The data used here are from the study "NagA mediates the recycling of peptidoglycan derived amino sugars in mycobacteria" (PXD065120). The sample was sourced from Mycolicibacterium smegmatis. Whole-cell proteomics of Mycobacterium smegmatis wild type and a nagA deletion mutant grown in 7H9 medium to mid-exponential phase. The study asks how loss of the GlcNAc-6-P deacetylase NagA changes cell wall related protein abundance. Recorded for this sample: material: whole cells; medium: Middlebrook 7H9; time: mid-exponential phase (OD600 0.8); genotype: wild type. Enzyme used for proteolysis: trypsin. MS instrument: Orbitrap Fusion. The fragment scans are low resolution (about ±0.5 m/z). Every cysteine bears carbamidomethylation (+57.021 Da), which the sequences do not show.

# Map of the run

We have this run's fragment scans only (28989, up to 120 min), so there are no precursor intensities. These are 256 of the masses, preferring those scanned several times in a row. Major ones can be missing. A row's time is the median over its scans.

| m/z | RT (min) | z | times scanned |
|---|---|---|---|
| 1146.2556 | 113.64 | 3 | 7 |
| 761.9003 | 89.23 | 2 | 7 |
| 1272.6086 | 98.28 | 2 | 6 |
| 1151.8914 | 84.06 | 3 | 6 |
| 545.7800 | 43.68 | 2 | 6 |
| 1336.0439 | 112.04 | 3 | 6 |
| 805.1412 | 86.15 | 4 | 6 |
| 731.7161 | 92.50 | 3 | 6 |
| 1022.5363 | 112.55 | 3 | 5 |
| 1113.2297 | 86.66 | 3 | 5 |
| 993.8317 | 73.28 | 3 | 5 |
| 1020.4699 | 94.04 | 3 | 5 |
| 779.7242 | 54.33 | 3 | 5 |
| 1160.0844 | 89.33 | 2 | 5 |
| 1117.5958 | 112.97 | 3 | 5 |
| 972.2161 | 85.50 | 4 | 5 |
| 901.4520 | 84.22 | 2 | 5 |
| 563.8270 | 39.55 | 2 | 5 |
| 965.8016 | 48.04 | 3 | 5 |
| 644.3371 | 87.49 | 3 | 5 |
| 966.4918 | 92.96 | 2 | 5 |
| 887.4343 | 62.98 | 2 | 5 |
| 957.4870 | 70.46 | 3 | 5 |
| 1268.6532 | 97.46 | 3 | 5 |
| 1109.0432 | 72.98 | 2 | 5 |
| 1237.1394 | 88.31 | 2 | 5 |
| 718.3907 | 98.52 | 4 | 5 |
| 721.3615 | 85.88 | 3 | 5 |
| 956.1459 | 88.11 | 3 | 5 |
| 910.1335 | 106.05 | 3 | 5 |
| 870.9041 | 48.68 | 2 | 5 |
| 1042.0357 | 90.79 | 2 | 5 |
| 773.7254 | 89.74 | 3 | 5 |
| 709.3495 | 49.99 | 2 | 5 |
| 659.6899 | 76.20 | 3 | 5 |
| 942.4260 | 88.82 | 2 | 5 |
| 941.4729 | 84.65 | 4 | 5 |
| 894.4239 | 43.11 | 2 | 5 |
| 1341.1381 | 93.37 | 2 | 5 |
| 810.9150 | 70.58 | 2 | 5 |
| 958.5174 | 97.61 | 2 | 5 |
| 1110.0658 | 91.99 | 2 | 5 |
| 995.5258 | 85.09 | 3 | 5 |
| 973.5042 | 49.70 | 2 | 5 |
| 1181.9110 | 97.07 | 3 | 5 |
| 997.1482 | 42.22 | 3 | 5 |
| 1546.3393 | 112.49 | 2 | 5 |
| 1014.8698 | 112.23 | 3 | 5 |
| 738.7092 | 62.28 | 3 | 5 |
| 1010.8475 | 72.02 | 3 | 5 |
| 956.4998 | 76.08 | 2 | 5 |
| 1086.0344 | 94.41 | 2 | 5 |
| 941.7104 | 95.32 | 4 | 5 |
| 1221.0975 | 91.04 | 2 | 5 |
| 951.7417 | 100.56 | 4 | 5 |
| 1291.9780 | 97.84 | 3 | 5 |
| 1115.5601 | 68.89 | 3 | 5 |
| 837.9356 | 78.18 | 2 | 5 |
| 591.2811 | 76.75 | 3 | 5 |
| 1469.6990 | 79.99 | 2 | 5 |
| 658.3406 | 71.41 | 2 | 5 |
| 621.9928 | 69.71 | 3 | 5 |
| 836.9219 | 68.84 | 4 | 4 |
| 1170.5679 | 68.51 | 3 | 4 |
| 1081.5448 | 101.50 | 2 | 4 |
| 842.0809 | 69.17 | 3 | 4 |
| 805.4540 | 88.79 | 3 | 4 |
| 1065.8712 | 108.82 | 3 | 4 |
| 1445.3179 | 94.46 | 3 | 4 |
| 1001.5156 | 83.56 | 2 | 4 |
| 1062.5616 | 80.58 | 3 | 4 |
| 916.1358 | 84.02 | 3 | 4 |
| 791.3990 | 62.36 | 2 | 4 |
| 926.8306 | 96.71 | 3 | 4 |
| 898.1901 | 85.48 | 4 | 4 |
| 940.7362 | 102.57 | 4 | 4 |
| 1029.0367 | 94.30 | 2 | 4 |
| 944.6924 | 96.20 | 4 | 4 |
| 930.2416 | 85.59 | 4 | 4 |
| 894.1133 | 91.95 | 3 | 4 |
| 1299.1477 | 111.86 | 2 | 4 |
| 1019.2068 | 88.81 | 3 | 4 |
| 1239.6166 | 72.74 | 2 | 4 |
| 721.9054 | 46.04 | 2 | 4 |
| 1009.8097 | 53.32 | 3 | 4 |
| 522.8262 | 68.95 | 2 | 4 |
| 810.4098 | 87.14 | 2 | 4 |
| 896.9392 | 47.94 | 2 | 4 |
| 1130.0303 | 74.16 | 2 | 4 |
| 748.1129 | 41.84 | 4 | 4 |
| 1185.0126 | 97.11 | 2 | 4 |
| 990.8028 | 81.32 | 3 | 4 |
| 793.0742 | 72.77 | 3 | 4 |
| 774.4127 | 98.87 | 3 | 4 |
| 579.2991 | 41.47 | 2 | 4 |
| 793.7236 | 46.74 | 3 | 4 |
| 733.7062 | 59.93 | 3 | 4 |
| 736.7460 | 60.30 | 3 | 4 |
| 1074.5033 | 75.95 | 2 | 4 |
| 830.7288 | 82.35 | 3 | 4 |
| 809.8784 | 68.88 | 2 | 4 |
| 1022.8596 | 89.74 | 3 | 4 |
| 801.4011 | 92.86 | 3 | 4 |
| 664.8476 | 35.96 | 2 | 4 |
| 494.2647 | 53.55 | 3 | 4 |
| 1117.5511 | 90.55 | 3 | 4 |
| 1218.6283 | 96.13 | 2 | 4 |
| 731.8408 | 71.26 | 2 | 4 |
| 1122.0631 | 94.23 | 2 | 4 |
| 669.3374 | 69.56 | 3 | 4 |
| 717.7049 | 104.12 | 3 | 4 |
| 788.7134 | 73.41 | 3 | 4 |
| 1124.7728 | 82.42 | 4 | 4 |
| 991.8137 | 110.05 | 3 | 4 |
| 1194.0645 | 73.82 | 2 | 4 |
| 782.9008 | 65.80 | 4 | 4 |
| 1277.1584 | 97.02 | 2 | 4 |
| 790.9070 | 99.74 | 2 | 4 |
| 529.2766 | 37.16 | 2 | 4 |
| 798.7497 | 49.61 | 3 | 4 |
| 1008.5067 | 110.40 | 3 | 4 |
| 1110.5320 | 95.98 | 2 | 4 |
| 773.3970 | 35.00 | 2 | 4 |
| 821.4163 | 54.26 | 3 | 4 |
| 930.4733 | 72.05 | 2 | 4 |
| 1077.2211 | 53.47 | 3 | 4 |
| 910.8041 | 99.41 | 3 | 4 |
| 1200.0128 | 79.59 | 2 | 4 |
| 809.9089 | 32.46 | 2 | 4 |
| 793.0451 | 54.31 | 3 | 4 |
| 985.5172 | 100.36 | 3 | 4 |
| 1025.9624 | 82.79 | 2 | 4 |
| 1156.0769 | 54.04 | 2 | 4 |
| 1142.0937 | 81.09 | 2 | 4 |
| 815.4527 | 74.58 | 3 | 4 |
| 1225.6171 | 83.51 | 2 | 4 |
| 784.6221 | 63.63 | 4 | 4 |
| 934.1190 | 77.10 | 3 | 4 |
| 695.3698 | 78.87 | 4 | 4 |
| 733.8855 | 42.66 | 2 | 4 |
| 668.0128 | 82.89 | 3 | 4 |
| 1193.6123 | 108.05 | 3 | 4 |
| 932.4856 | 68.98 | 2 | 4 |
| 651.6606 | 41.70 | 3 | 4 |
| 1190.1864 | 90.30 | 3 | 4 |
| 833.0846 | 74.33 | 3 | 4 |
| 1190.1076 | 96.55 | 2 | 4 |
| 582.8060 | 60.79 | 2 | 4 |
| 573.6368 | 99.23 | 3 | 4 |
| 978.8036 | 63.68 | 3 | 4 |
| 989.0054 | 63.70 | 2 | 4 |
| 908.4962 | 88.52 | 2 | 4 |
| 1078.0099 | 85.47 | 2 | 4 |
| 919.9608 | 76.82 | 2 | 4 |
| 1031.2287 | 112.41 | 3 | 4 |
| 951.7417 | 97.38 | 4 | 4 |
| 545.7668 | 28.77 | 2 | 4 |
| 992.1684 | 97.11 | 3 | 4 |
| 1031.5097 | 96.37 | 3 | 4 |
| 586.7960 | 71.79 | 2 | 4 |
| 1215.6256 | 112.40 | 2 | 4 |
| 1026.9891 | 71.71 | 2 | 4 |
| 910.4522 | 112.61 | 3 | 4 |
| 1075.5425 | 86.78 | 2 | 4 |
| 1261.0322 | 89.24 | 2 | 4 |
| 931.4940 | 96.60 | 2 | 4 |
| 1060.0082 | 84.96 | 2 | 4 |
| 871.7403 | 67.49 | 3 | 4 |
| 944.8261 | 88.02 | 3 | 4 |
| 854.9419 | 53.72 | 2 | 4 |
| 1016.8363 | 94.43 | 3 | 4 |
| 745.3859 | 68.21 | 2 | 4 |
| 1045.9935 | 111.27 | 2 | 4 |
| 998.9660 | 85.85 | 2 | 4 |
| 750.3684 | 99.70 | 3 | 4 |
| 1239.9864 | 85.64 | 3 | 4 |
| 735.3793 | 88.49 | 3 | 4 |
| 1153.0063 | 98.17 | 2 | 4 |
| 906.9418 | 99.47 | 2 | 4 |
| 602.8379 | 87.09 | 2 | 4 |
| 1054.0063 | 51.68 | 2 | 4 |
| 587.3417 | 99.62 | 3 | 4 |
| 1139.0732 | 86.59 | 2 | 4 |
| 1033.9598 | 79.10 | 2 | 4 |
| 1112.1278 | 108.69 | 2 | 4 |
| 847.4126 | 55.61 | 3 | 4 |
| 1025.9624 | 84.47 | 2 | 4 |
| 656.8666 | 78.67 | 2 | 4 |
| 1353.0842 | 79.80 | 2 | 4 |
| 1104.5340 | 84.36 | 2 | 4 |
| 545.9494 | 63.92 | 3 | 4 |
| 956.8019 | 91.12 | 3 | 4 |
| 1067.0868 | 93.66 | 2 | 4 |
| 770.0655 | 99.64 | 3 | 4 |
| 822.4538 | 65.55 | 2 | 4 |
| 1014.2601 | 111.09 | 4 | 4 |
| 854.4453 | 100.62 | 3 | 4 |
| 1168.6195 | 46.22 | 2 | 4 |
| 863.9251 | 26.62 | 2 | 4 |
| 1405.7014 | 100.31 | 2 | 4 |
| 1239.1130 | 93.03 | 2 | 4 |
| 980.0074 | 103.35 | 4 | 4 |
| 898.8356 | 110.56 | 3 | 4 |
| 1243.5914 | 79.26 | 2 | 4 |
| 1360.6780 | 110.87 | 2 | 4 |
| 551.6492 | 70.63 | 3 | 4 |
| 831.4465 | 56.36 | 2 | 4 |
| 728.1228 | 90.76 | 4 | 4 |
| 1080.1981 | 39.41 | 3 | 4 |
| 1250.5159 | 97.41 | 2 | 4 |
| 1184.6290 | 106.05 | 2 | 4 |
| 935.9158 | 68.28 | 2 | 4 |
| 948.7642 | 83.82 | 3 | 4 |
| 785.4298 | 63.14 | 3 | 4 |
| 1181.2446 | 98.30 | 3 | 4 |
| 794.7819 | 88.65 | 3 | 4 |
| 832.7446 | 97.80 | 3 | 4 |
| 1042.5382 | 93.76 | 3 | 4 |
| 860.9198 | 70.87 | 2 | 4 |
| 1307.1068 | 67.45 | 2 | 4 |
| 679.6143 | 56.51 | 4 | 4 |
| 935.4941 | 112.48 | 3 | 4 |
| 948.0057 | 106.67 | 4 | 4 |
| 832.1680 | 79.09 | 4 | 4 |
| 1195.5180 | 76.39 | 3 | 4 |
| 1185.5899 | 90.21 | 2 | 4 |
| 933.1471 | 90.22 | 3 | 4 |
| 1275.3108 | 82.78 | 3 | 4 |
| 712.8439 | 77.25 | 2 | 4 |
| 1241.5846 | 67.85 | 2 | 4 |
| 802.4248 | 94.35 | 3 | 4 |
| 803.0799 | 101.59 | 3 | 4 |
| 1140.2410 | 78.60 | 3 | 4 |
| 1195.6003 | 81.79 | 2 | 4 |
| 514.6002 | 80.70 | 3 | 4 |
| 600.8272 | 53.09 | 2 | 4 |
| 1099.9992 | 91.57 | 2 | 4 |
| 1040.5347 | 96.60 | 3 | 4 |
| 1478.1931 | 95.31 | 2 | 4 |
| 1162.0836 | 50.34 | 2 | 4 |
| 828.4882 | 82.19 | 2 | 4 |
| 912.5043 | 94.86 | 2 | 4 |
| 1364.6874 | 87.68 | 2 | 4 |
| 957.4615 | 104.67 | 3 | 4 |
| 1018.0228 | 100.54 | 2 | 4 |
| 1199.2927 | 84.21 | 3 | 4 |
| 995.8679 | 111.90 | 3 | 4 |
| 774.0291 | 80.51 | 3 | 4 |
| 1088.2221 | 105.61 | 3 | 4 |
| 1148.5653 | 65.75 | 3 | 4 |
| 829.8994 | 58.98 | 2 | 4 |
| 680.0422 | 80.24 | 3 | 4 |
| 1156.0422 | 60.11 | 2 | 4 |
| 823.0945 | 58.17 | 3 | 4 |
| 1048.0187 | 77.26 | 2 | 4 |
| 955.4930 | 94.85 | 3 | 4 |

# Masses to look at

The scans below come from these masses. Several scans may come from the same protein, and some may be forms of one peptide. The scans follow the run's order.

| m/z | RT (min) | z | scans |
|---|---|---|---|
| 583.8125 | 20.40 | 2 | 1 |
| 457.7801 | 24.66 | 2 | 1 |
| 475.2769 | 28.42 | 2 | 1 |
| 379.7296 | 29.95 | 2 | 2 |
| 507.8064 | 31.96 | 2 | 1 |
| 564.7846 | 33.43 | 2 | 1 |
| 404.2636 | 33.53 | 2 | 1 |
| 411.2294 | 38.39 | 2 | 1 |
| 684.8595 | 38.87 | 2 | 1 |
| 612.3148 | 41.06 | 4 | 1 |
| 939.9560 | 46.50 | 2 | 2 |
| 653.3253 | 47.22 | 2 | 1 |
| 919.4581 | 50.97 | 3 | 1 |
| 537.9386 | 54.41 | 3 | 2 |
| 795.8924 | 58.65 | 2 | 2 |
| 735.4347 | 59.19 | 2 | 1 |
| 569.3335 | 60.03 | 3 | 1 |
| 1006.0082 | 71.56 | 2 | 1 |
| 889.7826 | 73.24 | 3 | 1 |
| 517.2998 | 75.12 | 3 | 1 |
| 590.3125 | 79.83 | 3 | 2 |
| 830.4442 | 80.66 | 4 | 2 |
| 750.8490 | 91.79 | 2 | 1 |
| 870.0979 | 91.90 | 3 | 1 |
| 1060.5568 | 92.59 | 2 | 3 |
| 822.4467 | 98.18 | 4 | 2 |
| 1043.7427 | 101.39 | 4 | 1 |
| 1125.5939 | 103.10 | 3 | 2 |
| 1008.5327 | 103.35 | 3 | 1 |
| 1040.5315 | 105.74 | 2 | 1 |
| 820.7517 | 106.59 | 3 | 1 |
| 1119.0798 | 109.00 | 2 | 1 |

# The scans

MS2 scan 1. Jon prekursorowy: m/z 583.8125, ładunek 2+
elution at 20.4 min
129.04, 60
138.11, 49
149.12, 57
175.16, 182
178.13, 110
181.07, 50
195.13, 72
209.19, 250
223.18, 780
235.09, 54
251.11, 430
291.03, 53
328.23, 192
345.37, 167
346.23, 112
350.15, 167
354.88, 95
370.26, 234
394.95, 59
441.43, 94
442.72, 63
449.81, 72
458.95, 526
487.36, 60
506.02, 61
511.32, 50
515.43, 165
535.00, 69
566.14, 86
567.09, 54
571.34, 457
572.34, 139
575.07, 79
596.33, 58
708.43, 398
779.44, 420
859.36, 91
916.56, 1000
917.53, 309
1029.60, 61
Potential peptides: {"HIHAHPELGR": "confident, 99%"}
Source protein: Amidohydrolase (MSMEG_1703, A0QT41)
Assignments: 175.16 y1; 223.18 a2; 251.11 b2; 328.23 y3-NH3; 345.37 y3; 354.88 y6++; 370.26 b3-H2O; 449.81 y8-H2O++; 458.95 y8++; 515.43 y9++; 571.34 y5; 572.34 y5 isotope; 575.07 p-H2O++; 596.33 b5; 708.43 y6; 779.44 y7; 916.56 y8; 917.53 y8 isotope; 1029.60 y9

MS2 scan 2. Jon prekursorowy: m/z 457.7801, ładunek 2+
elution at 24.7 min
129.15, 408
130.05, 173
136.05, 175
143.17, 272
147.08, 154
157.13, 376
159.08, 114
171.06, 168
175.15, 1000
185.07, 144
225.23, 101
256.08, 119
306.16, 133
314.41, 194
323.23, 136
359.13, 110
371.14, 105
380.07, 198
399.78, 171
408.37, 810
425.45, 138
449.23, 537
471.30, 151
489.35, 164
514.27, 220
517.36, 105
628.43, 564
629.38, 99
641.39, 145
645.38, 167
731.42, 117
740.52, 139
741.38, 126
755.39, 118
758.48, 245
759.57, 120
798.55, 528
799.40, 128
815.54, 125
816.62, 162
Potential peptides: {"VGINSIRR": "confident, 98%"}
Source protein: Bifunctional protein FolD (folD, A0QSY5)
Assignments: 129.15 a2; 157.13 b2; 175.15 y1; 323.23 y5++; 408.37 y7++; 449.23 p-H2O++; 471.30 b5; 645.38 y5; 740.52 b7 or y6-H2O; 758.48 y6; 759.57 y6 isotope; 815.54 y7

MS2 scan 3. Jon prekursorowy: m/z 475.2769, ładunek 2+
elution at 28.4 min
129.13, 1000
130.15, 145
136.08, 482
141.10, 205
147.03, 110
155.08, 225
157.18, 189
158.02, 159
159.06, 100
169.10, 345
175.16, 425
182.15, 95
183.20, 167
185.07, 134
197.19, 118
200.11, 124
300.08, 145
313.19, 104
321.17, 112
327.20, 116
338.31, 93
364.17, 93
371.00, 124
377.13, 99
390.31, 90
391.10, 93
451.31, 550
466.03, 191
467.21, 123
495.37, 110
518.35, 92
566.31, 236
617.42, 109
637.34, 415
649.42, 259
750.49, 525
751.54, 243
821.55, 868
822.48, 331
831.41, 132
Potential peptides: {"KALADIYR": "confident, 99%"}
Source protein: Nitroreductase (MSMEI_1596, I7G631)
Assignments: 136.08 imm Y; 157.18 y1-H2O; 175.16 y1; 182.15 b2-H2O; 183.20 b2-NH3; 200.11 b2; 313.19 b3; 321.17 y2-NH3; 338.31 y2; 451.31 y3; 566.31 y4; 637.34 y5; 750.49 y6; 751.54 y6 isotope; 821.55 y7; 822.48 y7 isotope

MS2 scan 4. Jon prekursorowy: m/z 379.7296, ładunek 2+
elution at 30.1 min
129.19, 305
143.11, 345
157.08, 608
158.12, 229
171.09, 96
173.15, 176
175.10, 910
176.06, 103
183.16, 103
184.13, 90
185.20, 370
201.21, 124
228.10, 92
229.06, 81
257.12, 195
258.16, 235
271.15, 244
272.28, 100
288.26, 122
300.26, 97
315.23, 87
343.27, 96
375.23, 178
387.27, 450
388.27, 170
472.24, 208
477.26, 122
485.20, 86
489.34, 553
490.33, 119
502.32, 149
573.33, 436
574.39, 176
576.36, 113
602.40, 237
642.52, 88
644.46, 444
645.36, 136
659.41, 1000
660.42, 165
Against scan 2, this peptide measures about 156.10 Da lighter. Recurring here: that scan's b2 and y1. Moved by the same mass: scan 2's y5 to 489.34 (y4 here), y6 to 602.40 (y5 here), y7 to 659.41 (y6 here).
Potential peptides: {"VGINSIR": "confident, 99%"}
Source protein: Bifunctional protein FolD (folD, A0QSY5)
Assignments: 129.19 a2; 157.08 b2; 175.10 y1; 271.15 y2-NH3; 288.26 y2; 375.23 y3; 472.24 y4-NH3; 489.34 y4; 490.33 y4 isotope; 602.40 y5; 659.41 y6; 660.42 y6 isotope

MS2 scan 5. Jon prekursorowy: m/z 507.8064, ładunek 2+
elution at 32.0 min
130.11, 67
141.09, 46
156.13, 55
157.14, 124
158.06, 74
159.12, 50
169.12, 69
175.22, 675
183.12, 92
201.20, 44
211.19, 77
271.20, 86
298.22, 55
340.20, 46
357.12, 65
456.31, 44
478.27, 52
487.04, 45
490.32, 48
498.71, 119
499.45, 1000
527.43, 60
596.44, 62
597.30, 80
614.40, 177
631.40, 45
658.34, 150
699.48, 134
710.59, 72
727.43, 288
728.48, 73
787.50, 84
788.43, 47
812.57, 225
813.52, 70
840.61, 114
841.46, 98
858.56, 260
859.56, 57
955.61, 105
Potential peptides: {"RAEVASLLR": "confident, 99%"}
Source protein: Probable cell division protein WhiA (whiA, A0QWV9)
Assignments: 157.14 y1-H2O; 175.22 y1; 211.19 b2-NH3; 271.20 y2-NH3 or y5-H2O++; 340.20 b3-NH3; 357.12 b3; 456.31 b4; 498.71 p-H2O++; 527.43 b5; 596.44 b6-H2O; 597.30 b6-NH3; 614.40 b6; 658.34 y6; 699.48 a7; 727.43 b7; 728.48 b7 isotope; 787.50 y7; 788.43 y7 isotope; 812.57 a8; 840.61 b8; 858.56 y8; 859.56 y8 isotope

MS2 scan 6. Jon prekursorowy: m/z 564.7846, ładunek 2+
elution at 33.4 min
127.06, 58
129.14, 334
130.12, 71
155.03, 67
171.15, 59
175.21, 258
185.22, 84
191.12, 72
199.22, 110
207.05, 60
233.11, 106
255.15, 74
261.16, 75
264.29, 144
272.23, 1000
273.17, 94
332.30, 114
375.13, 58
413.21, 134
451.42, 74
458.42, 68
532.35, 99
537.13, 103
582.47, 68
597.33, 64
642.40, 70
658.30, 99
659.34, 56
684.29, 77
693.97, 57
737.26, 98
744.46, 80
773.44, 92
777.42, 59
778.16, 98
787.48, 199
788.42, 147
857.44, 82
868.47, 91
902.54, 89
Potential peptides: {"IFALHCDPR": "confident, 99%"}
Source protein: Amidohydrolase (MSMEG_1703, A0QT41)
Assignments: 175.21 y1; 233.11 a2; 255.15 y2-NH3; 261.16 b2; 272.23 y2; 332.30 b3; 582.47 b5; 684.29 y5; 857.44 b7; 868.47 y7

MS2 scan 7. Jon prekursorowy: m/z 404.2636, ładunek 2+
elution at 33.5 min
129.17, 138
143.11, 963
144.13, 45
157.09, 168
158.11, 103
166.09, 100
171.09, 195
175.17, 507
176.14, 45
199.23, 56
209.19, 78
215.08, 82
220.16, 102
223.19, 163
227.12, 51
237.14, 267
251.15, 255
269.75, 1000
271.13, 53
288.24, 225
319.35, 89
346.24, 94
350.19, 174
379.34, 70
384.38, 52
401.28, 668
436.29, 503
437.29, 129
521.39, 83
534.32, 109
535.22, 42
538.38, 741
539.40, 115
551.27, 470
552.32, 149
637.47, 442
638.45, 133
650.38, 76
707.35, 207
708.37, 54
Potential peptides: {"GIVHLLR": "confident, 99%"}
Source protein: Bifunctional protein FolD (folD, A0QSY5)
Assignments: 143.11 a2; 157.09 y1-H2O; 171.09 b2; 175.17 y1; 269.75 y4++; 271.13 y2-NH3; 288.24 y2; 319.35 y5++; 379.34 a4; 384.38 y3-NH3; 401.28 y3; 521.39 y4-NH3; 538.38 y4; 539.40 y4 isotope; 637.47 y5; 638.45 y5 isotope

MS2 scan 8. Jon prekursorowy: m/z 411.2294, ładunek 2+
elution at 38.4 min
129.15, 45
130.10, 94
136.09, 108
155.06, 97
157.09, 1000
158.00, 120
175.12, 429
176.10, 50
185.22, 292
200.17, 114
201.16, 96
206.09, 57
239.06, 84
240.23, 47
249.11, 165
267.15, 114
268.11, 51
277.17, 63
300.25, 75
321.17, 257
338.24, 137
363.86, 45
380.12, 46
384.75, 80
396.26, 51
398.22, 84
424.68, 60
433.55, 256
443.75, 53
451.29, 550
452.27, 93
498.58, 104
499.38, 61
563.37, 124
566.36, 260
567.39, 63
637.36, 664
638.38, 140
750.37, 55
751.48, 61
Compared with scan 3, the neutral mass is about 128.10 Da lighter. Shared peaks include that scan's y1, y2, y3, y4, y5 and y6. Shifted by that mass: scan 3's b3 to 185.22 (b2 here).
Potential peptides: {"ALADIYR": "confident, 99%"}
Source protein: Nitroreductase (MSMEI_1596, I7G631)
Assignments: 136.09 imm Y; 157.09 a2; 175.12 y1; 185.22 b2; 321.17 y2-NH3; 338.24 y2; 451.29 y3; 452.27 y3 isotope; 566.36 y4; 567.39 y4 isotope; 637.36 y5; 638.38 y5 isotope; 750.37 y6

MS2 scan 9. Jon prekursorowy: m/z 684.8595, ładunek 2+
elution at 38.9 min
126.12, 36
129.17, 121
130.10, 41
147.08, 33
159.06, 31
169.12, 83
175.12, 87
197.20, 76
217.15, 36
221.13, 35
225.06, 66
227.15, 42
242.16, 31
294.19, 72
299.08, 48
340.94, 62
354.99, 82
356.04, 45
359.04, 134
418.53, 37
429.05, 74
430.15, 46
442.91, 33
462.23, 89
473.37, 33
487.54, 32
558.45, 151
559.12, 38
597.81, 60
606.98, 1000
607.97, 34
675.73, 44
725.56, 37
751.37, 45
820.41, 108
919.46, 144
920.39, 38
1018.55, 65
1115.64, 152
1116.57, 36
Potential peptides: {"GVPPVVNEDVSTR": "confident, 99%"}
Source protein: Amidohydrolase (MSMEG_1703, A0QT41)
Assignments: 129.17 a2; 175.12 y1; 462.23 y4; 558.45 y10++; 606.98 y11++; 820.41 y7; 919.46 y8; 920.39 y8 isotope; 1018.55 y9; 1115.64 y10; 1116.57 y10 isotope

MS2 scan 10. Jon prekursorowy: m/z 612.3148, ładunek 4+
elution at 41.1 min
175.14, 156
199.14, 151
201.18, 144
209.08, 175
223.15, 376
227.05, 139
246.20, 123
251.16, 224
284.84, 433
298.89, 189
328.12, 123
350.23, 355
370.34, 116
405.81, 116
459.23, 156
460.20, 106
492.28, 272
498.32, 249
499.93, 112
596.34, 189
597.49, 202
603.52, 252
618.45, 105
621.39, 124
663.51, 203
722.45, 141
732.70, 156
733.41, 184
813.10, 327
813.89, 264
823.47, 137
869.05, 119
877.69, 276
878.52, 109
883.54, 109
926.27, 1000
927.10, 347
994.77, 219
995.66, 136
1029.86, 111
Compared with scan 1, this peptide measures about 1279.62 Da heavier. The peaks in common include scan 1's b2, b5 and y1. Moved by the same mass, divided by the ion's charge: that scan's y6++ to 994.77 (y17++ here).
Potential peptides: {"HIHAHPELGRQEFATTEFVAR": "confident, 99%"}
Source protein: Amidohydrolase (MSMEG_1703, A0QT41)
Assignments: 175.14 y1; 223.15 a2; 246.20 y2; 251.16 b2; 298.89 b5++; 459.23 b4; 492.28 y4; 596.34 b5; 621.39 y5; 663.51 y17+++; 722.45 y6; 813.10 y14++; 823.47 y7; 877.69 y15++; 926.27 y16++; 994.77 y17++

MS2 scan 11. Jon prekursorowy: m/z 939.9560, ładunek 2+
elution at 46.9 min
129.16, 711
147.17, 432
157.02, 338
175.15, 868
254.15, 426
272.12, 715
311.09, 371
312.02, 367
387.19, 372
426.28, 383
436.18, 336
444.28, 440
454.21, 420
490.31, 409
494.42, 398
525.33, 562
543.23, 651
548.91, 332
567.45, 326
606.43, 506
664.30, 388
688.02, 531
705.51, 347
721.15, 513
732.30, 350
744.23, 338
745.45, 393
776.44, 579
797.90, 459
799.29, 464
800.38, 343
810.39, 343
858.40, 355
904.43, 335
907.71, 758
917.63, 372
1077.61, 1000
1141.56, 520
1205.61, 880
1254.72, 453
Potential peptides: {"TSTVTALSDVQAVM[+15.9949]M[+15.9949]HR": "confident, 99%"}
Source protein: CRP-like cAMP-activated global transcriptional regulator (MSMEG_0539, A0QPW2)
Assignments: 175.15 y1; 272.12 b3-H2O; 490.31 b5; 606.43 y4; 705.51 y5; 776.44 y6; 904.43 y7; 1205.61 y10

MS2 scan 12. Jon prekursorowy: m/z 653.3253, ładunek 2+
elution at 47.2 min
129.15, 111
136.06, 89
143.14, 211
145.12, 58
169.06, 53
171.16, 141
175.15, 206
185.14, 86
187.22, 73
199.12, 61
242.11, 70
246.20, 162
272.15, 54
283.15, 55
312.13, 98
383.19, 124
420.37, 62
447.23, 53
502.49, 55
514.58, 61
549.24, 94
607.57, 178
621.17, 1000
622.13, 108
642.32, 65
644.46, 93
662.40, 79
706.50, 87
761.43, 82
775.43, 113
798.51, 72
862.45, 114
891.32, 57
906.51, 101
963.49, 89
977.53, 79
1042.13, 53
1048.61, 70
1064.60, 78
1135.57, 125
Potential peptides: {"GIATTTAEEWAR": "confident, 99%"}
Source protein: Isoflavone reductase (MSMEG_3384, A0QXQ2)
Assignments: 143.14 a2; 171.16 b2; 175.15 y1; 242.11 b3; 246.20 y2; 644.46 p-H2O++; 761.43 y6; 862.45 y7; 963.49 y8; 1064.60 y9; 1135.57 y10

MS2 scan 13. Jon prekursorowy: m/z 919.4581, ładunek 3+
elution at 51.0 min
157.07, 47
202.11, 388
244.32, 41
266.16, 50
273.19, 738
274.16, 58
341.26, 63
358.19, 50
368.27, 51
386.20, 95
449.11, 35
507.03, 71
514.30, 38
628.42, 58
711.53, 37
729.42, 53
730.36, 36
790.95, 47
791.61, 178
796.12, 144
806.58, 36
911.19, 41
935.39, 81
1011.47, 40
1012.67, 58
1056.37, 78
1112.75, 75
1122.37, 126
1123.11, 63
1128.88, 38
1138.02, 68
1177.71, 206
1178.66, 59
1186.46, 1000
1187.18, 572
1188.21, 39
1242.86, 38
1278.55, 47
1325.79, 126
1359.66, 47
Potential peptides: {"SNAIPYLEQEAAERGDIRDQQQPK": "fairly confident, 90%"}
Source protein: Nitroreductase (MSMEI_1596, I7G631)
Assignments: 202.11 b2; 244.32 y2; 273.19 b3; 368.27 b4-H2O; 386.20 b4; 507.03 y8++; 628.42 y5; 796.12 b21+++; 935.39 y16++; 1012.67 y8; 1186.46 y20++; 1242.86 y21++

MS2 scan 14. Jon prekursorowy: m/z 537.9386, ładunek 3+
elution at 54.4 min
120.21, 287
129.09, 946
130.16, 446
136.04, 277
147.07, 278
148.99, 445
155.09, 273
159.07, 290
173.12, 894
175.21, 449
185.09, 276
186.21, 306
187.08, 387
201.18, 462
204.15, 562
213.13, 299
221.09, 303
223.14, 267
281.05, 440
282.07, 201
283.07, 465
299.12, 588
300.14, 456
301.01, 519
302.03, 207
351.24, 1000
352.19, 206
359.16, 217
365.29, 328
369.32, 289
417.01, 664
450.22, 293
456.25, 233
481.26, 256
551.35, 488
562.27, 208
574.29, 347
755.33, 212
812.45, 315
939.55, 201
Potential peptides: {"AGEKLDGEGGFTVFGK": "confident, 99%"}
Source protein: Dihydrodipicolinate reductase (MSMEG_0894, A0QQV9)
Assignments: 120.21 imm F; 129.09 b2; 147.07 y1; 186.21 y2-H2O; 204.15 y2; 351.24 y3; 352.19 y3 isotope; 450.22 y4; 481.26 b5-H2O; 551.35 y5; 755.33 y7; 812.45 y8

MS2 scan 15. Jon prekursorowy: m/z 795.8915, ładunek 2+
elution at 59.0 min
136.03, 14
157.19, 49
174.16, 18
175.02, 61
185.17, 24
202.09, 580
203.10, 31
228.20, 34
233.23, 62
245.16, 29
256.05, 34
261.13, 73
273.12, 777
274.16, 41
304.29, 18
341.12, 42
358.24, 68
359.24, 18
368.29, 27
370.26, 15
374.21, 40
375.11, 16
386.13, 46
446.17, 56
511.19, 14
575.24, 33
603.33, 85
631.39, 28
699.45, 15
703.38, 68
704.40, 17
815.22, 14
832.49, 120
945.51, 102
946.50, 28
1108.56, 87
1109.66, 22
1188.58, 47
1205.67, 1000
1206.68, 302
Relative to scan 13, the neutral mass is about 1165.58 Da lighter. Shared peaks include that scan's b2, b3 and b4. Moved by the same mass, divided by the ion's charge: that scan's y20++ to 603.33 (y10++ here).
Potential peptides: {"SNAIPYLEQEAAER": "confident, 99%"}
Source protein: Nitroreductase (MSMEI_1596, I7G631)
Assignments: 136.03 imm Y; 157.19 y1-H2O; 174.16 a2; 175.02 y1; 185.17 b2-NH3; 202.09 b2; 245.16 a3; 256.05 b3-NH3; 273.12 b3; 368.29 b4-H2O; 386.13 b4; 446.17 y4; 575.24 y5; 603.33 y10++; 703.38 y6; 704.40 y6 isotope; 832.49 y7; 945.51 y8; 946.50 y8 isotope; 1108.56 y9; 1109.66 y9 isotope; 1205.67 y10; 1206.68 y10 isotope

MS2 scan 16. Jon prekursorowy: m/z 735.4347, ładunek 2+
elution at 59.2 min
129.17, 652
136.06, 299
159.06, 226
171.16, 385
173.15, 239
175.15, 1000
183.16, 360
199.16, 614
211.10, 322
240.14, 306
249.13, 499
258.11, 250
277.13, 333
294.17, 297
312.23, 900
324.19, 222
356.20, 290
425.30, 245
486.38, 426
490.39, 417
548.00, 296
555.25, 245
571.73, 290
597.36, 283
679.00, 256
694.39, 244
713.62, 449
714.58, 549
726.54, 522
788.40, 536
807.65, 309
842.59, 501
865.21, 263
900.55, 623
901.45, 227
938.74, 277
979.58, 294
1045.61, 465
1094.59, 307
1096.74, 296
Potential peptides: {"GVTVGRPMGLLLTR": "fairly confident, 90%"}
Source protein: Bifunctional protein FolD (folD, A0QSY5)
Assignments: 129.17 a2; 175.15 y1; 240.14 b3-H2O; 258.11 b3; 597.36 y5-H2O; 726.54 p-H2O++; 900.55 y8; 901.45 y8 isotope; 1096.74 y10-NH3

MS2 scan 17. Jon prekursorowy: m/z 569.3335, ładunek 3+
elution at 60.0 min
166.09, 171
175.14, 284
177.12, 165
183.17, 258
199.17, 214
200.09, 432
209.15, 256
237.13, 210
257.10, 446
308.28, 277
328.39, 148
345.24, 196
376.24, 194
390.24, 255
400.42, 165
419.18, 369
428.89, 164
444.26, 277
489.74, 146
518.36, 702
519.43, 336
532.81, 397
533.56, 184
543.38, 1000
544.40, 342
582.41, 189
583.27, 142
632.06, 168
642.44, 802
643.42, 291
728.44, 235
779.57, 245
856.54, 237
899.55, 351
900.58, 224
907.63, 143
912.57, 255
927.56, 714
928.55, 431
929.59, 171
Potential peptides: {"RFDVPIAGAHVVVIGR": "confident, 99%"}
Source protein: Bifunctional protein FolD (folD, A0QSY5)
Assignments: 175.14 y1; 308.28 b5++; 345.24 y3; 390.24 y7++; 400.42 b7++; 419.18 b3; 428.89 b8++; 444.26 y4; 489.74 y10++; 518.36 b4; 532.81 b10++; 543.38 y5; 544.40 y5 isotope; 582.41 b11++; 632.06 b12++; 642.44 y6; 643.42 y6 isotope; 728.44 b6; 779.57 y7; 856.54 b8; 907.63 y9; 927.56 b9; 928.55 b9 isotope

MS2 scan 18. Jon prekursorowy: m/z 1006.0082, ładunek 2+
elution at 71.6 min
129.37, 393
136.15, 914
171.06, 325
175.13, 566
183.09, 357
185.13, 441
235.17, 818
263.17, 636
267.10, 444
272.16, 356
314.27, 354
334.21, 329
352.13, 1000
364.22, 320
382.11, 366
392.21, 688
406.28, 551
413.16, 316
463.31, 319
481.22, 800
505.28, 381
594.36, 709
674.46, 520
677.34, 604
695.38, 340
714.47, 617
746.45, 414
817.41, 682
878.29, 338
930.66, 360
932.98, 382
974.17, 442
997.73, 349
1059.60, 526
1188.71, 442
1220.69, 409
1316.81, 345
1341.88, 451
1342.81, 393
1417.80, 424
Potential peptides: {"VDHELTQEEIAQLVGSSR": "confident, 99%"}
Source protein: CRP-like cAMP-activated global transcriptional regulator (MSMEG_0539, A0QPW2)
Assignments: 175.13 y1; 334.21 b3-H2O; 352.13 b3; 406.28 y4; 463.31 b4-H2O; 481.22 b4; 505.28 y5; 594.36 b5; 677.34 b6-H2O; 695.38 b6; 746.45 y7; 817.41 y8; 930.66 y9; 1059.60 y10; 1188.71 y11; 1316.81 y12; 1417.80 y13

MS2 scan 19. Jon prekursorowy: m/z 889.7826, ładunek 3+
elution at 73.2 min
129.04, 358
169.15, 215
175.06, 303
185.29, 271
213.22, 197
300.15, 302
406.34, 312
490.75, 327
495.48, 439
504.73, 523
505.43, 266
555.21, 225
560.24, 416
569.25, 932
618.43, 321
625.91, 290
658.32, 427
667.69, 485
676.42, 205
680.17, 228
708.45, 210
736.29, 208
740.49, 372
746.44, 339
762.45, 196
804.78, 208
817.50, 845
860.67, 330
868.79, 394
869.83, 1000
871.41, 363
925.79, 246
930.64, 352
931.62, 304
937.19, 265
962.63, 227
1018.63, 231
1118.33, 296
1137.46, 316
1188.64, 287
Compared with scan 18, this peptide measures about 656.32 Da heavier. Shared peaks include that scan's y1, y4, y5, y7, y8, y9 and y11. Moved by the same mass: that scan's b4 to 1137.46 (b10 here).
Potential peptides: {"EGNSLRVDHELTQEEIAQLVGSSR": "confident, 99%"}
Source protein: CRP-like cAMP-activated global transcriptional regulator (MSMEG_0539, A0QPW2)
Assignments: 169.15 b2-H2O; 175.06 y1; 406.34 y4; 504.73 b9++; 505.43 y5; 569.25 b10++; 618.43 y6; 625.91 b11++; 676.42 b12++; 740.49 b13++; 746.44 y7; 804.78 b14++; 817.50 y8; 860.67 b15-H2O++; 869.83 b15++; 871.41 b8; 925.79 b16++; 930.64 y9; 1137.46 b10; 1188.64 y11

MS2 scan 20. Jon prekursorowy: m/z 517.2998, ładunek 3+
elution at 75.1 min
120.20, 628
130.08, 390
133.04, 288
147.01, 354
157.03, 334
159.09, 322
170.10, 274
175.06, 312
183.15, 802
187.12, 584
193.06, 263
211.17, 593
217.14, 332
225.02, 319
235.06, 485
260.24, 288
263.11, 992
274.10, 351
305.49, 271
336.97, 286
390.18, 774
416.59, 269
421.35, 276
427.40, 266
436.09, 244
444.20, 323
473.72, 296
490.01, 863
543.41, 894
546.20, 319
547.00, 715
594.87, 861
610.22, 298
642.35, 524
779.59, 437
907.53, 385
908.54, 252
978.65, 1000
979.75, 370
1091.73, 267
Relative to scan 17, this peptide measures about 156.10 Da lighter. Shared peaks include that scan's y1, y4, y5, y6, y7, y7++, y9 and y10++. Moved by the same mass: that scan's b3 to 263.11 (b2 here).
Potential peptides: {"FDVPIAGAHVVVIGR": "confident, 99%"}
Source protein: Bifunctional protein FolD (folD, A0QSY5)
Assignments: 120.20 imm F; 157.03 y1-H2O; 175.06 y1; 235.06 a2; 263.11 b2; 390.18 y7++; 427.40 y4-NH3; 444.20 y4; 490.01 y10++; 543.41 y5; 546.20 y11++; 594.87 y12++; 642.35 y6; 779.59 y7; 907.53 y9; 978.65 y10; 979.75 y10 isotope; 1091.73 y11

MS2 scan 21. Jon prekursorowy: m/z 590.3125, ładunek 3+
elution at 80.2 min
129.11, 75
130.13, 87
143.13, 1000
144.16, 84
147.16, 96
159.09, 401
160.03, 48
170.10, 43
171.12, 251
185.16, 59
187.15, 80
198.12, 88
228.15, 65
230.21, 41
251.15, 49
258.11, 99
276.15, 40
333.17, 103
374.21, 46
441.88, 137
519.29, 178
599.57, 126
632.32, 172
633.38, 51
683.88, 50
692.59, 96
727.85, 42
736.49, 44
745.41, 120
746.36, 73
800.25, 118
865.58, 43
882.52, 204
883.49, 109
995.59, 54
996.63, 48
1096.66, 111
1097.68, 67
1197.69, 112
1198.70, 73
Potential peptides: {"GLGSAWTTLHLLGEGEK": "confident, 99%"}
Source protein: Nitroreductase (MSMEI_1596, I7G631)
Assignments: 129.11 y1-H2O; 130.13 y1-NH3; 143.13 a2; 147.16 y1; 159.09 imm W; 171.12 b2; 228.15 b3; 258.11 y2-H2O; 276.15 y2; 333.17 y3; 441.88 y8++; 519.29 y5; 599.57 y11++; 632.32 y6; 633.38 y6 isotope; 692.59 y12++; 727.85 y13++; 745.41 y7; 746.36 y7 isotope; 800.25 y15++; 882.52 y8; 883.49 y8 isotope; 995.59 y9; 1096.66 y10; 1097.68 y10 isotope; 1197.69 y11; 1198.70 y11 isotope

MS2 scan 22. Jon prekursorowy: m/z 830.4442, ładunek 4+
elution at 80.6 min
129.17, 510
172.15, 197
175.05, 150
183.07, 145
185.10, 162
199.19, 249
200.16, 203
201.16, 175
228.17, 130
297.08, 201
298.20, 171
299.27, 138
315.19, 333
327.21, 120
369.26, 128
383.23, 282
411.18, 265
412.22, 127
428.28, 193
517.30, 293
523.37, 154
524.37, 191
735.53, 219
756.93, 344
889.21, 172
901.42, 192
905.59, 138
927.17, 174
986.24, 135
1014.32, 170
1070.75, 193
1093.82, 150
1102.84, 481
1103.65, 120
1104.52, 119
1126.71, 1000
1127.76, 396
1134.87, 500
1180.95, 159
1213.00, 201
Potential peptides: {"QADIIIAAVGVPHM[+15.9949]VTADM[+15.9949]VKPGAAVVDVGVSR": "fairly confident, 90%"}
Source protein: Bifunctional protein FolD (folD, A0QSY5)
Assignments: 172.15 a2; 175.05 y1; 183.07 b2-NH3; 297.08 b3-H2O; 315.19 b3; 411.18 b4-NH3; 428.28 b4; 517.30 y5; 523.37 b5-H2O; 524.37 b5-NH3; 756.93 y22+++; 889.21 y27+++; 927.17 y28+++; 1126.71 y12; 1127.76 y12 isotope; 1134.87 y22++; 1213.00 y24++

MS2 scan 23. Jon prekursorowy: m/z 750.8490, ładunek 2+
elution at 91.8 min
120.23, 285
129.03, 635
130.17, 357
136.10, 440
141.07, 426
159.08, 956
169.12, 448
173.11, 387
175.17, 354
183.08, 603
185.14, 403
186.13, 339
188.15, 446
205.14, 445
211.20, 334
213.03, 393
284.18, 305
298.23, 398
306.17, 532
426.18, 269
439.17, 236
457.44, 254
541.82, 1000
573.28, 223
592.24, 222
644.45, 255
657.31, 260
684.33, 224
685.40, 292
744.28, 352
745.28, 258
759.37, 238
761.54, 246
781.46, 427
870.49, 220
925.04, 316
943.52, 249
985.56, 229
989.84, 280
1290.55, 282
Potential peptides: {"LPAEQFAHWDTW": "fairly confident, 90%"}
Source protein: Nitroreductase (MSMEI_1596, I7G631)
Assignments: 120.23 imm F; 159.08 imm W; 183.08 a2; 205.14 y1; 211.20 b2; 306.17 y2; 685.40 y11-H2O++; 744.28 y5; 1290.55 y10

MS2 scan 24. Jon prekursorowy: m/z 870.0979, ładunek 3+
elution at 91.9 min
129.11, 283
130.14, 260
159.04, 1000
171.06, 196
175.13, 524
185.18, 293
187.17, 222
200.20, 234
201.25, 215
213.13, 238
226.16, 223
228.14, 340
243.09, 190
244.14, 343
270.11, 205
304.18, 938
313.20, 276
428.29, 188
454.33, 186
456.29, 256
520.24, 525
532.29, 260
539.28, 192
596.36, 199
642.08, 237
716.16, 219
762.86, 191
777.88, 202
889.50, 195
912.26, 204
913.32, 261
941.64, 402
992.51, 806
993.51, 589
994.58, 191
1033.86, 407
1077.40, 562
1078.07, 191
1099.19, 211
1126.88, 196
Potential peptides: {"LGVWSGQGPQLDLHQPTFDLDER": "fairly confident, 90%"}
Source protein: Amidohydrolase (MSMEG_1703, A0QT41)
Assignments: 159.04 imm W; 171.06 b2; 175.13 y1; 270.11 b3; 304.18 y2; 428.29 a4; 456.29 b4; 532.29 y4; 992.51 y8; 993.51 y8 isotope; 1033.86 y18++; 1077.40 y19++

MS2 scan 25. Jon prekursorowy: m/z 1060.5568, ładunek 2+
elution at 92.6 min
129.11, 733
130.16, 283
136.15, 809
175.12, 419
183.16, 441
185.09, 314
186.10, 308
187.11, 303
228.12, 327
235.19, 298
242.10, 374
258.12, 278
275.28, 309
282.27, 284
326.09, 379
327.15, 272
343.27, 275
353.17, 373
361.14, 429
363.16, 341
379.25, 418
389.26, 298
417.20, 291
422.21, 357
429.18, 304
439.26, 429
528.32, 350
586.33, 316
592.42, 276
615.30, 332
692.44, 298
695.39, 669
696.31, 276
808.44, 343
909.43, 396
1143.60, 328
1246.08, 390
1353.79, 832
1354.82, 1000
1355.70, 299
Potential peptides: {"YSQAGLFPIAYTIGTDFKK": "fairly confident, 90%"}
Source protein: Nitroreductase (MSMEI_1596, I7G631)
Assignments: 129.11 y1-H2O; 258.12 y2-NH3; 275.28 y2; 361.14 b3-H2O; 379.25 b3; 422.21 y3; 592.42 a6; 695.39 y6; 696.31 y6 isotope; 808.44 y7; 909.43 y8; 1143.60 y10; 1353.79 y12

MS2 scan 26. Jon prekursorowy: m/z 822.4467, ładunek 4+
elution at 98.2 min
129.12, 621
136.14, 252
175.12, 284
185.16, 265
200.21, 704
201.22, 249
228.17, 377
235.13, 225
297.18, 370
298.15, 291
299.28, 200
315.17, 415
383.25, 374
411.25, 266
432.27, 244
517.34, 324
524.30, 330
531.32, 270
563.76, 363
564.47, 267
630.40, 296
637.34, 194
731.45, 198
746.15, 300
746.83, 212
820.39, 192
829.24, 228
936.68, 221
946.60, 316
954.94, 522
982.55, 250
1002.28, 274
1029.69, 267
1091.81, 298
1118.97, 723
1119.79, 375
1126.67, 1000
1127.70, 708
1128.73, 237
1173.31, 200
Against scan 22, the neutral mass is about 31.99 Da lighter. Recurring here: that scan's b3, y1, y5 and y12. Moved by the same mass, divided by the ion's charge: scan 22's y22++ to 1118.97, y22+++ to 746.15.
Potential peptides: {"QADIIIAAVGVPHMVTADMVKPGAAVVDVGVSR": "fairly confident, 90%"}
Source protein: Bifunctional protein FolD (folD, A0QSY5)
Assignments: 175.12 y1; 200.21 b2; 297.18 b3-H2O; 315.17 b3; 411.25 b4-NH3; 517.34 y5; 524.30 b5-NH3; 563.76 y12++; 637.34 b6-NH3; 731.45 y7; 746.15 y22+++; 1029.69 y11; 1118.97 y22++; 1126.67 y12; 1127.70 y12 isotope

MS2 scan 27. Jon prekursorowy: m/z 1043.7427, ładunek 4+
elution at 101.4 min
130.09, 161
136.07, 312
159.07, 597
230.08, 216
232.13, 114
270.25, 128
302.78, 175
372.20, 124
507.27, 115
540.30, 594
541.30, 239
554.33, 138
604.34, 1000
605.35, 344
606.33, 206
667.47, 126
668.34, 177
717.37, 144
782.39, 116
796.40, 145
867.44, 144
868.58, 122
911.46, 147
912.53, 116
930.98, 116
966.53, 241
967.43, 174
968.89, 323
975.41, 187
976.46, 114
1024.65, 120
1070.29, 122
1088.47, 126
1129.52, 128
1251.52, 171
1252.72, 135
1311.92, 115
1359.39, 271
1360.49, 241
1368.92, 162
Potential peptides: {"MLTHAIEAVGPDVLANTHQSGGGEDFSWYLEEIPGAM[+15.9949]GR": "fairly confident, 90%"}
Source protein: Amidohydrolase (MSMEG_1703, A0QT41)
Assignments: 136.07 imm Y; 159.07 imm W; 232.13 y2; 302.78 y6++; 507.27 y5; 554.33 b5; 604.34 y6; 605.35 y6 isotope; 717.37 y7; 796.40 b7; 867.44 b8; 966.53 b9; 967.43 b9 isotope; 975.41 y9; 976.46 y9 isotope; 1088.47 y10; 1129.52 b23++; 1251.52 y11

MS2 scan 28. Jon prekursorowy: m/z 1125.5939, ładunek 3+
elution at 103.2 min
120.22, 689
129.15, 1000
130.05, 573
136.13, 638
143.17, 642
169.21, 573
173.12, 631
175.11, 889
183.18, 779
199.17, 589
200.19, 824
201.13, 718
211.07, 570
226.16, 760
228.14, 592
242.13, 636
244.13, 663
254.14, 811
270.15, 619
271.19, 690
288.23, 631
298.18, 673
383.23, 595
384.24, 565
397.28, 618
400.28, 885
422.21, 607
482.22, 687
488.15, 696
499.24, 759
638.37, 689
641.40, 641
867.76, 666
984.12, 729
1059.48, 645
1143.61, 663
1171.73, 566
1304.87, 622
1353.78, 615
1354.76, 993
Against scan 25, this peptide measures about 1254.66 Da heavier. Recurring here: that scan's y3, y10 and y12.
Potential peptides: {"QAAEVVGIPFDKYSQAGLFPIAYTIGTDFKK": "fairly confident, 90%"}
Source protein: Nitroreductase (MSMEI_1596, I7G631)
Assignments: 120.22 imm F; 129.15 y1-H2O; 136.13 imm Y; 200.19 b2; 254.14 b3-NH3; 271.19 b3; 383.23 b4-NH3; 400.28 b4; 422.21 y3; 482.22 b5-NH3; 499.24 b5; 638.37 y5; 1143.61 y10; 1353.78 y12

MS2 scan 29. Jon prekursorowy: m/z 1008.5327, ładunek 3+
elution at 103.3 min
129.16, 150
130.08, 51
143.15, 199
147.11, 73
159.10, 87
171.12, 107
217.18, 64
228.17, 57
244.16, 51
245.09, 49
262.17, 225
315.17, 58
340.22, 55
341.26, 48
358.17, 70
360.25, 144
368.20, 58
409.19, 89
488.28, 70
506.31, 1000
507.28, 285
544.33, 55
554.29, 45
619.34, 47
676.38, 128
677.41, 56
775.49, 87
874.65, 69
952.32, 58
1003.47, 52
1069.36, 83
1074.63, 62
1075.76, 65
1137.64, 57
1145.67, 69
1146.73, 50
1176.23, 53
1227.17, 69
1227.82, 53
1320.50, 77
Against scan 21, the neutral mass is about 1254.66 Da heavier. The peaks in common include scan 21's b2, b3 and y1. Shifted by that mass, divided by the ion's charge: scan 21's y8++ to 1069.36 (y20++ here).
Potential peptides: {"GLGSAWTTLHLLGEGEKQAAEVVGIPFDK": "confident, 99%"}
Source protein: Nitroreductase (MSMEI_1596, I7G631)
Assignments: 129.16 y1-H2O; 143.15 a2; 147.11 y1; 159.10 imm W; 171.12 b2; 228.17 b3; 244.16 y2-H2O; 262.17 y2; 315.17 b4; 368.20 b5-H2O; 409.19 y3; 488.28 y4-H2O; 506.31 y4; 507.28 y4 isotope; 544.33 a6; 554.29 b6-H2O; 619.34 y5; 676.38 y6; 677.41 y6 isotope; 775.49 y7; 874.65 y8; 1003.47 y9; 1069.36 y20++; 1074.63 y10; 1075.76 b21++; 1137.64 b11; 1145.67 y11; 1146.73 y11 isotope; 1176.23 y22++

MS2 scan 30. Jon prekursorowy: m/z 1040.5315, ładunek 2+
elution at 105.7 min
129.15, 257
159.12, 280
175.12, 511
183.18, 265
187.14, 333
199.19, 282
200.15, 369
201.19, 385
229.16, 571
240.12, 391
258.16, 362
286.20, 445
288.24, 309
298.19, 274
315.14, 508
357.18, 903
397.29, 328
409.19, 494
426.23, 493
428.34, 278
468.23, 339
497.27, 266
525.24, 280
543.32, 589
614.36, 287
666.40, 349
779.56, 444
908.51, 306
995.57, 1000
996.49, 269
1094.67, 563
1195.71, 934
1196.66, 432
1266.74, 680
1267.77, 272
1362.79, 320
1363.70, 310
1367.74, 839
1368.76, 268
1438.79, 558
Potential peptides: {"VEQADVATATVSELSAVFSR": "confident, 99%"}
Source protein: Isoflavone reductase (MSMEG_3384, A0QXQ2)
Assignments: 175.12 y1; 201.19 a2; 229.16 b2; 357.18 b3; 409.19 y3; 428.34 b4; 525.24 b5-H2O; 543.32 b5; 614.36 a6; 666.40 y6; 779.56 y7; 908.51 y8; 995.57 y9; 996.49 y9 isotope; 1094.67 y10; 1195.71 y11; 1196.66 y11 isotope; 1266.74 y12; 1267.77 y12 isotope; 1367.74 y13; 1368.76 y13 isotope; 1438.79 y14

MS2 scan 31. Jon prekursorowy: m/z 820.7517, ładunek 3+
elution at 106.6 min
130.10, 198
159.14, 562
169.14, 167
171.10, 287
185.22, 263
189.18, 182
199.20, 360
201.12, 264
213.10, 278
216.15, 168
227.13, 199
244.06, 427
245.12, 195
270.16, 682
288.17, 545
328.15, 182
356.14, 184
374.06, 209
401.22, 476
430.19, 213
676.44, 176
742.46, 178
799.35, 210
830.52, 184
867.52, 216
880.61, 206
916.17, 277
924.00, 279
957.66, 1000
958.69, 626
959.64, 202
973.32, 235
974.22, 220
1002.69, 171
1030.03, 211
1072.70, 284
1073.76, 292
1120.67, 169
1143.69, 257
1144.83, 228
Potential peptides: {"NEWTVAYLLEELAGRPDDGLAK": "fairly confident, 90%"}
Source protein: Isoflavone reductase (MSMEG_3384, A0QXQ2)
Assignments: 130.10 y1-NH3; 159.14 imm W; 201.12 y2-NH3; 216.15 a2; 227.13 b2-NH3; 244.06 b2; 430.19 b3; 742.46 y14++; 799.35 y15++; 880.61 y16++; 916.17 y17++

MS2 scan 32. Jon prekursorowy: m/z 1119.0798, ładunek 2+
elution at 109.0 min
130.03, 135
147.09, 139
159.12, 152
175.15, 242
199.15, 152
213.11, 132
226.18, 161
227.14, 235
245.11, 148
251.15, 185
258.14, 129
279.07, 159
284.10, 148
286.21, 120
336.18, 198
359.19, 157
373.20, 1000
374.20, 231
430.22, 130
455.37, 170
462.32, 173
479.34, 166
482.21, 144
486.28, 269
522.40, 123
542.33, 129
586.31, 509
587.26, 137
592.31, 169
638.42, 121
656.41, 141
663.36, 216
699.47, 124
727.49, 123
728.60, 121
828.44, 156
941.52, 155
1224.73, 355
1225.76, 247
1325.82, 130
Potential peptides: {"MFGFTAADALGQSLDLIIPEK": "fairly confident, 90%"}
Source protein: Transcriptional regulator (MSMEG_0155, A0QNT3)
Assignments: 130.03 y1-NH3; 147.09 y1; 251.15 a2; 258.14 y2-H2O; 279.07 b2; 336.18 b3; 373.20 y3; 374.20 y3 isotope; 486.28 y4; 663.36 y12++; 1325.82 y12

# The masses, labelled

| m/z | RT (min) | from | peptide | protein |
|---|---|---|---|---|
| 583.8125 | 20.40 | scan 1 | HIHAHPELGR | Amidohydrolase (A0QT41) |
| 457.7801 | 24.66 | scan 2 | VGINSIRR | folD |
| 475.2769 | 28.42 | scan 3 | KALADIYR | Nitroreductase (I7G631) |
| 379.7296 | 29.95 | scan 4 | VGINSIR | folD |
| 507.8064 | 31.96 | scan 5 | RAEVASLLR | whiA |
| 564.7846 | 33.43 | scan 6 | IFALHCDPR | Amidohydrolase (A0QT41) |
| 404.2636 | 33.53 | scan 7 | GIVHLLR | folD |
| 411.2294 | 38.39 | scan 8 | ALADIYR | Nitroreductase (I7G631) |
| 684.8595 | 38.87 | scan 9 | GVPPVVNEDVSTR | Amidohydrolase (A0QT41) |
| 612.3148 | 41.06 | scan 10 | HIHAHPELGRQEFATTEFVAR | Amidohydrolase (A0QT41) |
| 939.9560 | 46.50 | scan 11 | TSTVTALSDVQAVM[+15.9949]M[+15.9949]HR | CRP-like cAMP-activated global transcriptional regulator (A0QPW2) |
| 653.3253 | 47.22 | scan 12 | GIATTTAEEWAR | Isoflavone reductase (A0QXQ2) |
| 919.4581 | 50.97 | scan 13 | SNAIPYLEQEAAERGDIRDQQQPK | Nitroreductase (I7G631) |
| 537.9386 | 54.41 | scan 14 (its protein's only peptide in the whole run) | AGEKLDGEGGFTVFGK | Dihydrodipicolinate reductase (A0QQV9) (rests on one peptide) |
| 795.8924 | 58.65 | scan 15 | SNAIPYLEQEAAER | Nitroreductase (I7G631) |
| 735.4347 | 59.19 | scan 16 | GVTVGRPMGLLLTR | folD |
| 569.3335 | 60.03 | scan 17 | RFDVPIAGAHVVVIGR | folD |
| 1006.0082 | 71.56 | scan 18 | VDHELTQEEIAQLVGSSR | CRP-like cAMP-activated global transcriptional regulator (A0QPW2) |
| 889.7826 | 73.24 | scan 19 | EGNSLRVDHELTQEEIAQLVGSSR | CRP-like cAMP-activated global transcriptional regulator (A0QPW2) |
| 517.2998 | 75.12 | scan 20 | FDVPIAGAHVVVIGR | folD |
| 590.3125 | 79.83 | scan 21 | GLGSAWTTLHLLGEGEK | Nitroreductase (I7G631) |
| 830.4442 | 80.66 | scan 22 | QADIIIAAVGVPHM[+15.9949]VTADM[+15.9949]VKPGAAVVDVGVSR | folD |
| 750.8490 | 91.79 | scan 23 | LPAEQFAHWDTW | Nitroreductase (I7G631) |
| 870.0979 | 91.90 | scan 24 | LGVWSGQGPQLDLHQPTFDLDER | Amidohydrolase (A0QT41) |
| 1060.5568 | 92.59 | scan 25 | YSQAGLFPIAYTIGTDFKK | Nitroreductase (I7G631) |
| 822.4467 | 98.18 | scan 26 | QADIIIAAVGVPHMVTADMVKPGAAVVDVGVSR | folD |
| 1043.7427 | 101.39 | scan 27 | MLTHAIEAVGPDVLANTHQSGGGEDFSWYLEEIPGAM[+15.9949]GR | Amidohydrolase (A0QT41) |
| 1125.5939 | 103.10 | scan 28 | QAAEVVGIPFDKYSQAGLFPIAYTIGTDFKK | Nitroreductase (I7G631) |
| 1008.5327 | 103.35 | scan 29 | GLGSAWTTLHLLGEGEKQAAEVVGIPFDK | Nitroreductase (I7G631) |
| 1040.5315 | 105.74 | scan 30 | VEQADVATATVSELSAVFSR | Isoflavone reductase (A0QXQ2) |
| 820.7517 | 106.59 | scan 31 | NEWTVAYLLEELAGRPDDGLAK | Isoflavone reductase (A0QXQ2) |
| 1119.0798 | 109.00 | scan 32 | MFGFTAADALGQSLDLIIPEK | Transcriptional regulator (A0QNT3) |

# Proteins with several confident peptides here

- Scans 1, 6, 9, 10, 24 and 27: 6 peptides of Amidohydrolase (MSMEG_1703, A0QT41). These scans cover residues 26-46, 162-170 and 298-372 of its 390 residues.
- Scans 2, 4, 7, 16, 17, 20, 22 and 26: 7 peptides of Bifunctional protein FolD (folD, A0QSY5). These scans cover residues 60-67, 144-180 and 203-235 of its 283 residues.
- Scans 3, 8, 13, 15, 21, 23, 25, 28 and 29: 9 peptides of Nitroreductase (MSMEI_1596, I7G631). These scans cover residues 63-94, 151-198 and 202-213 of its 213 residues.
- Scans 11, 18 and 19: 3 peptides of CRP-like cAMP-activated global transcriptional regulator (MSMEG_0539, A0QPW2). These scans cover residues 90-106 and 165-188 of its 224 residues.
- Scans 12, 30 and 31: 3 peptides of Isoflavone reductase (MSMEG_3384, A0QXQ2). These scans cover residues 63-82, 244-265 and 289-300 of its 309 residues.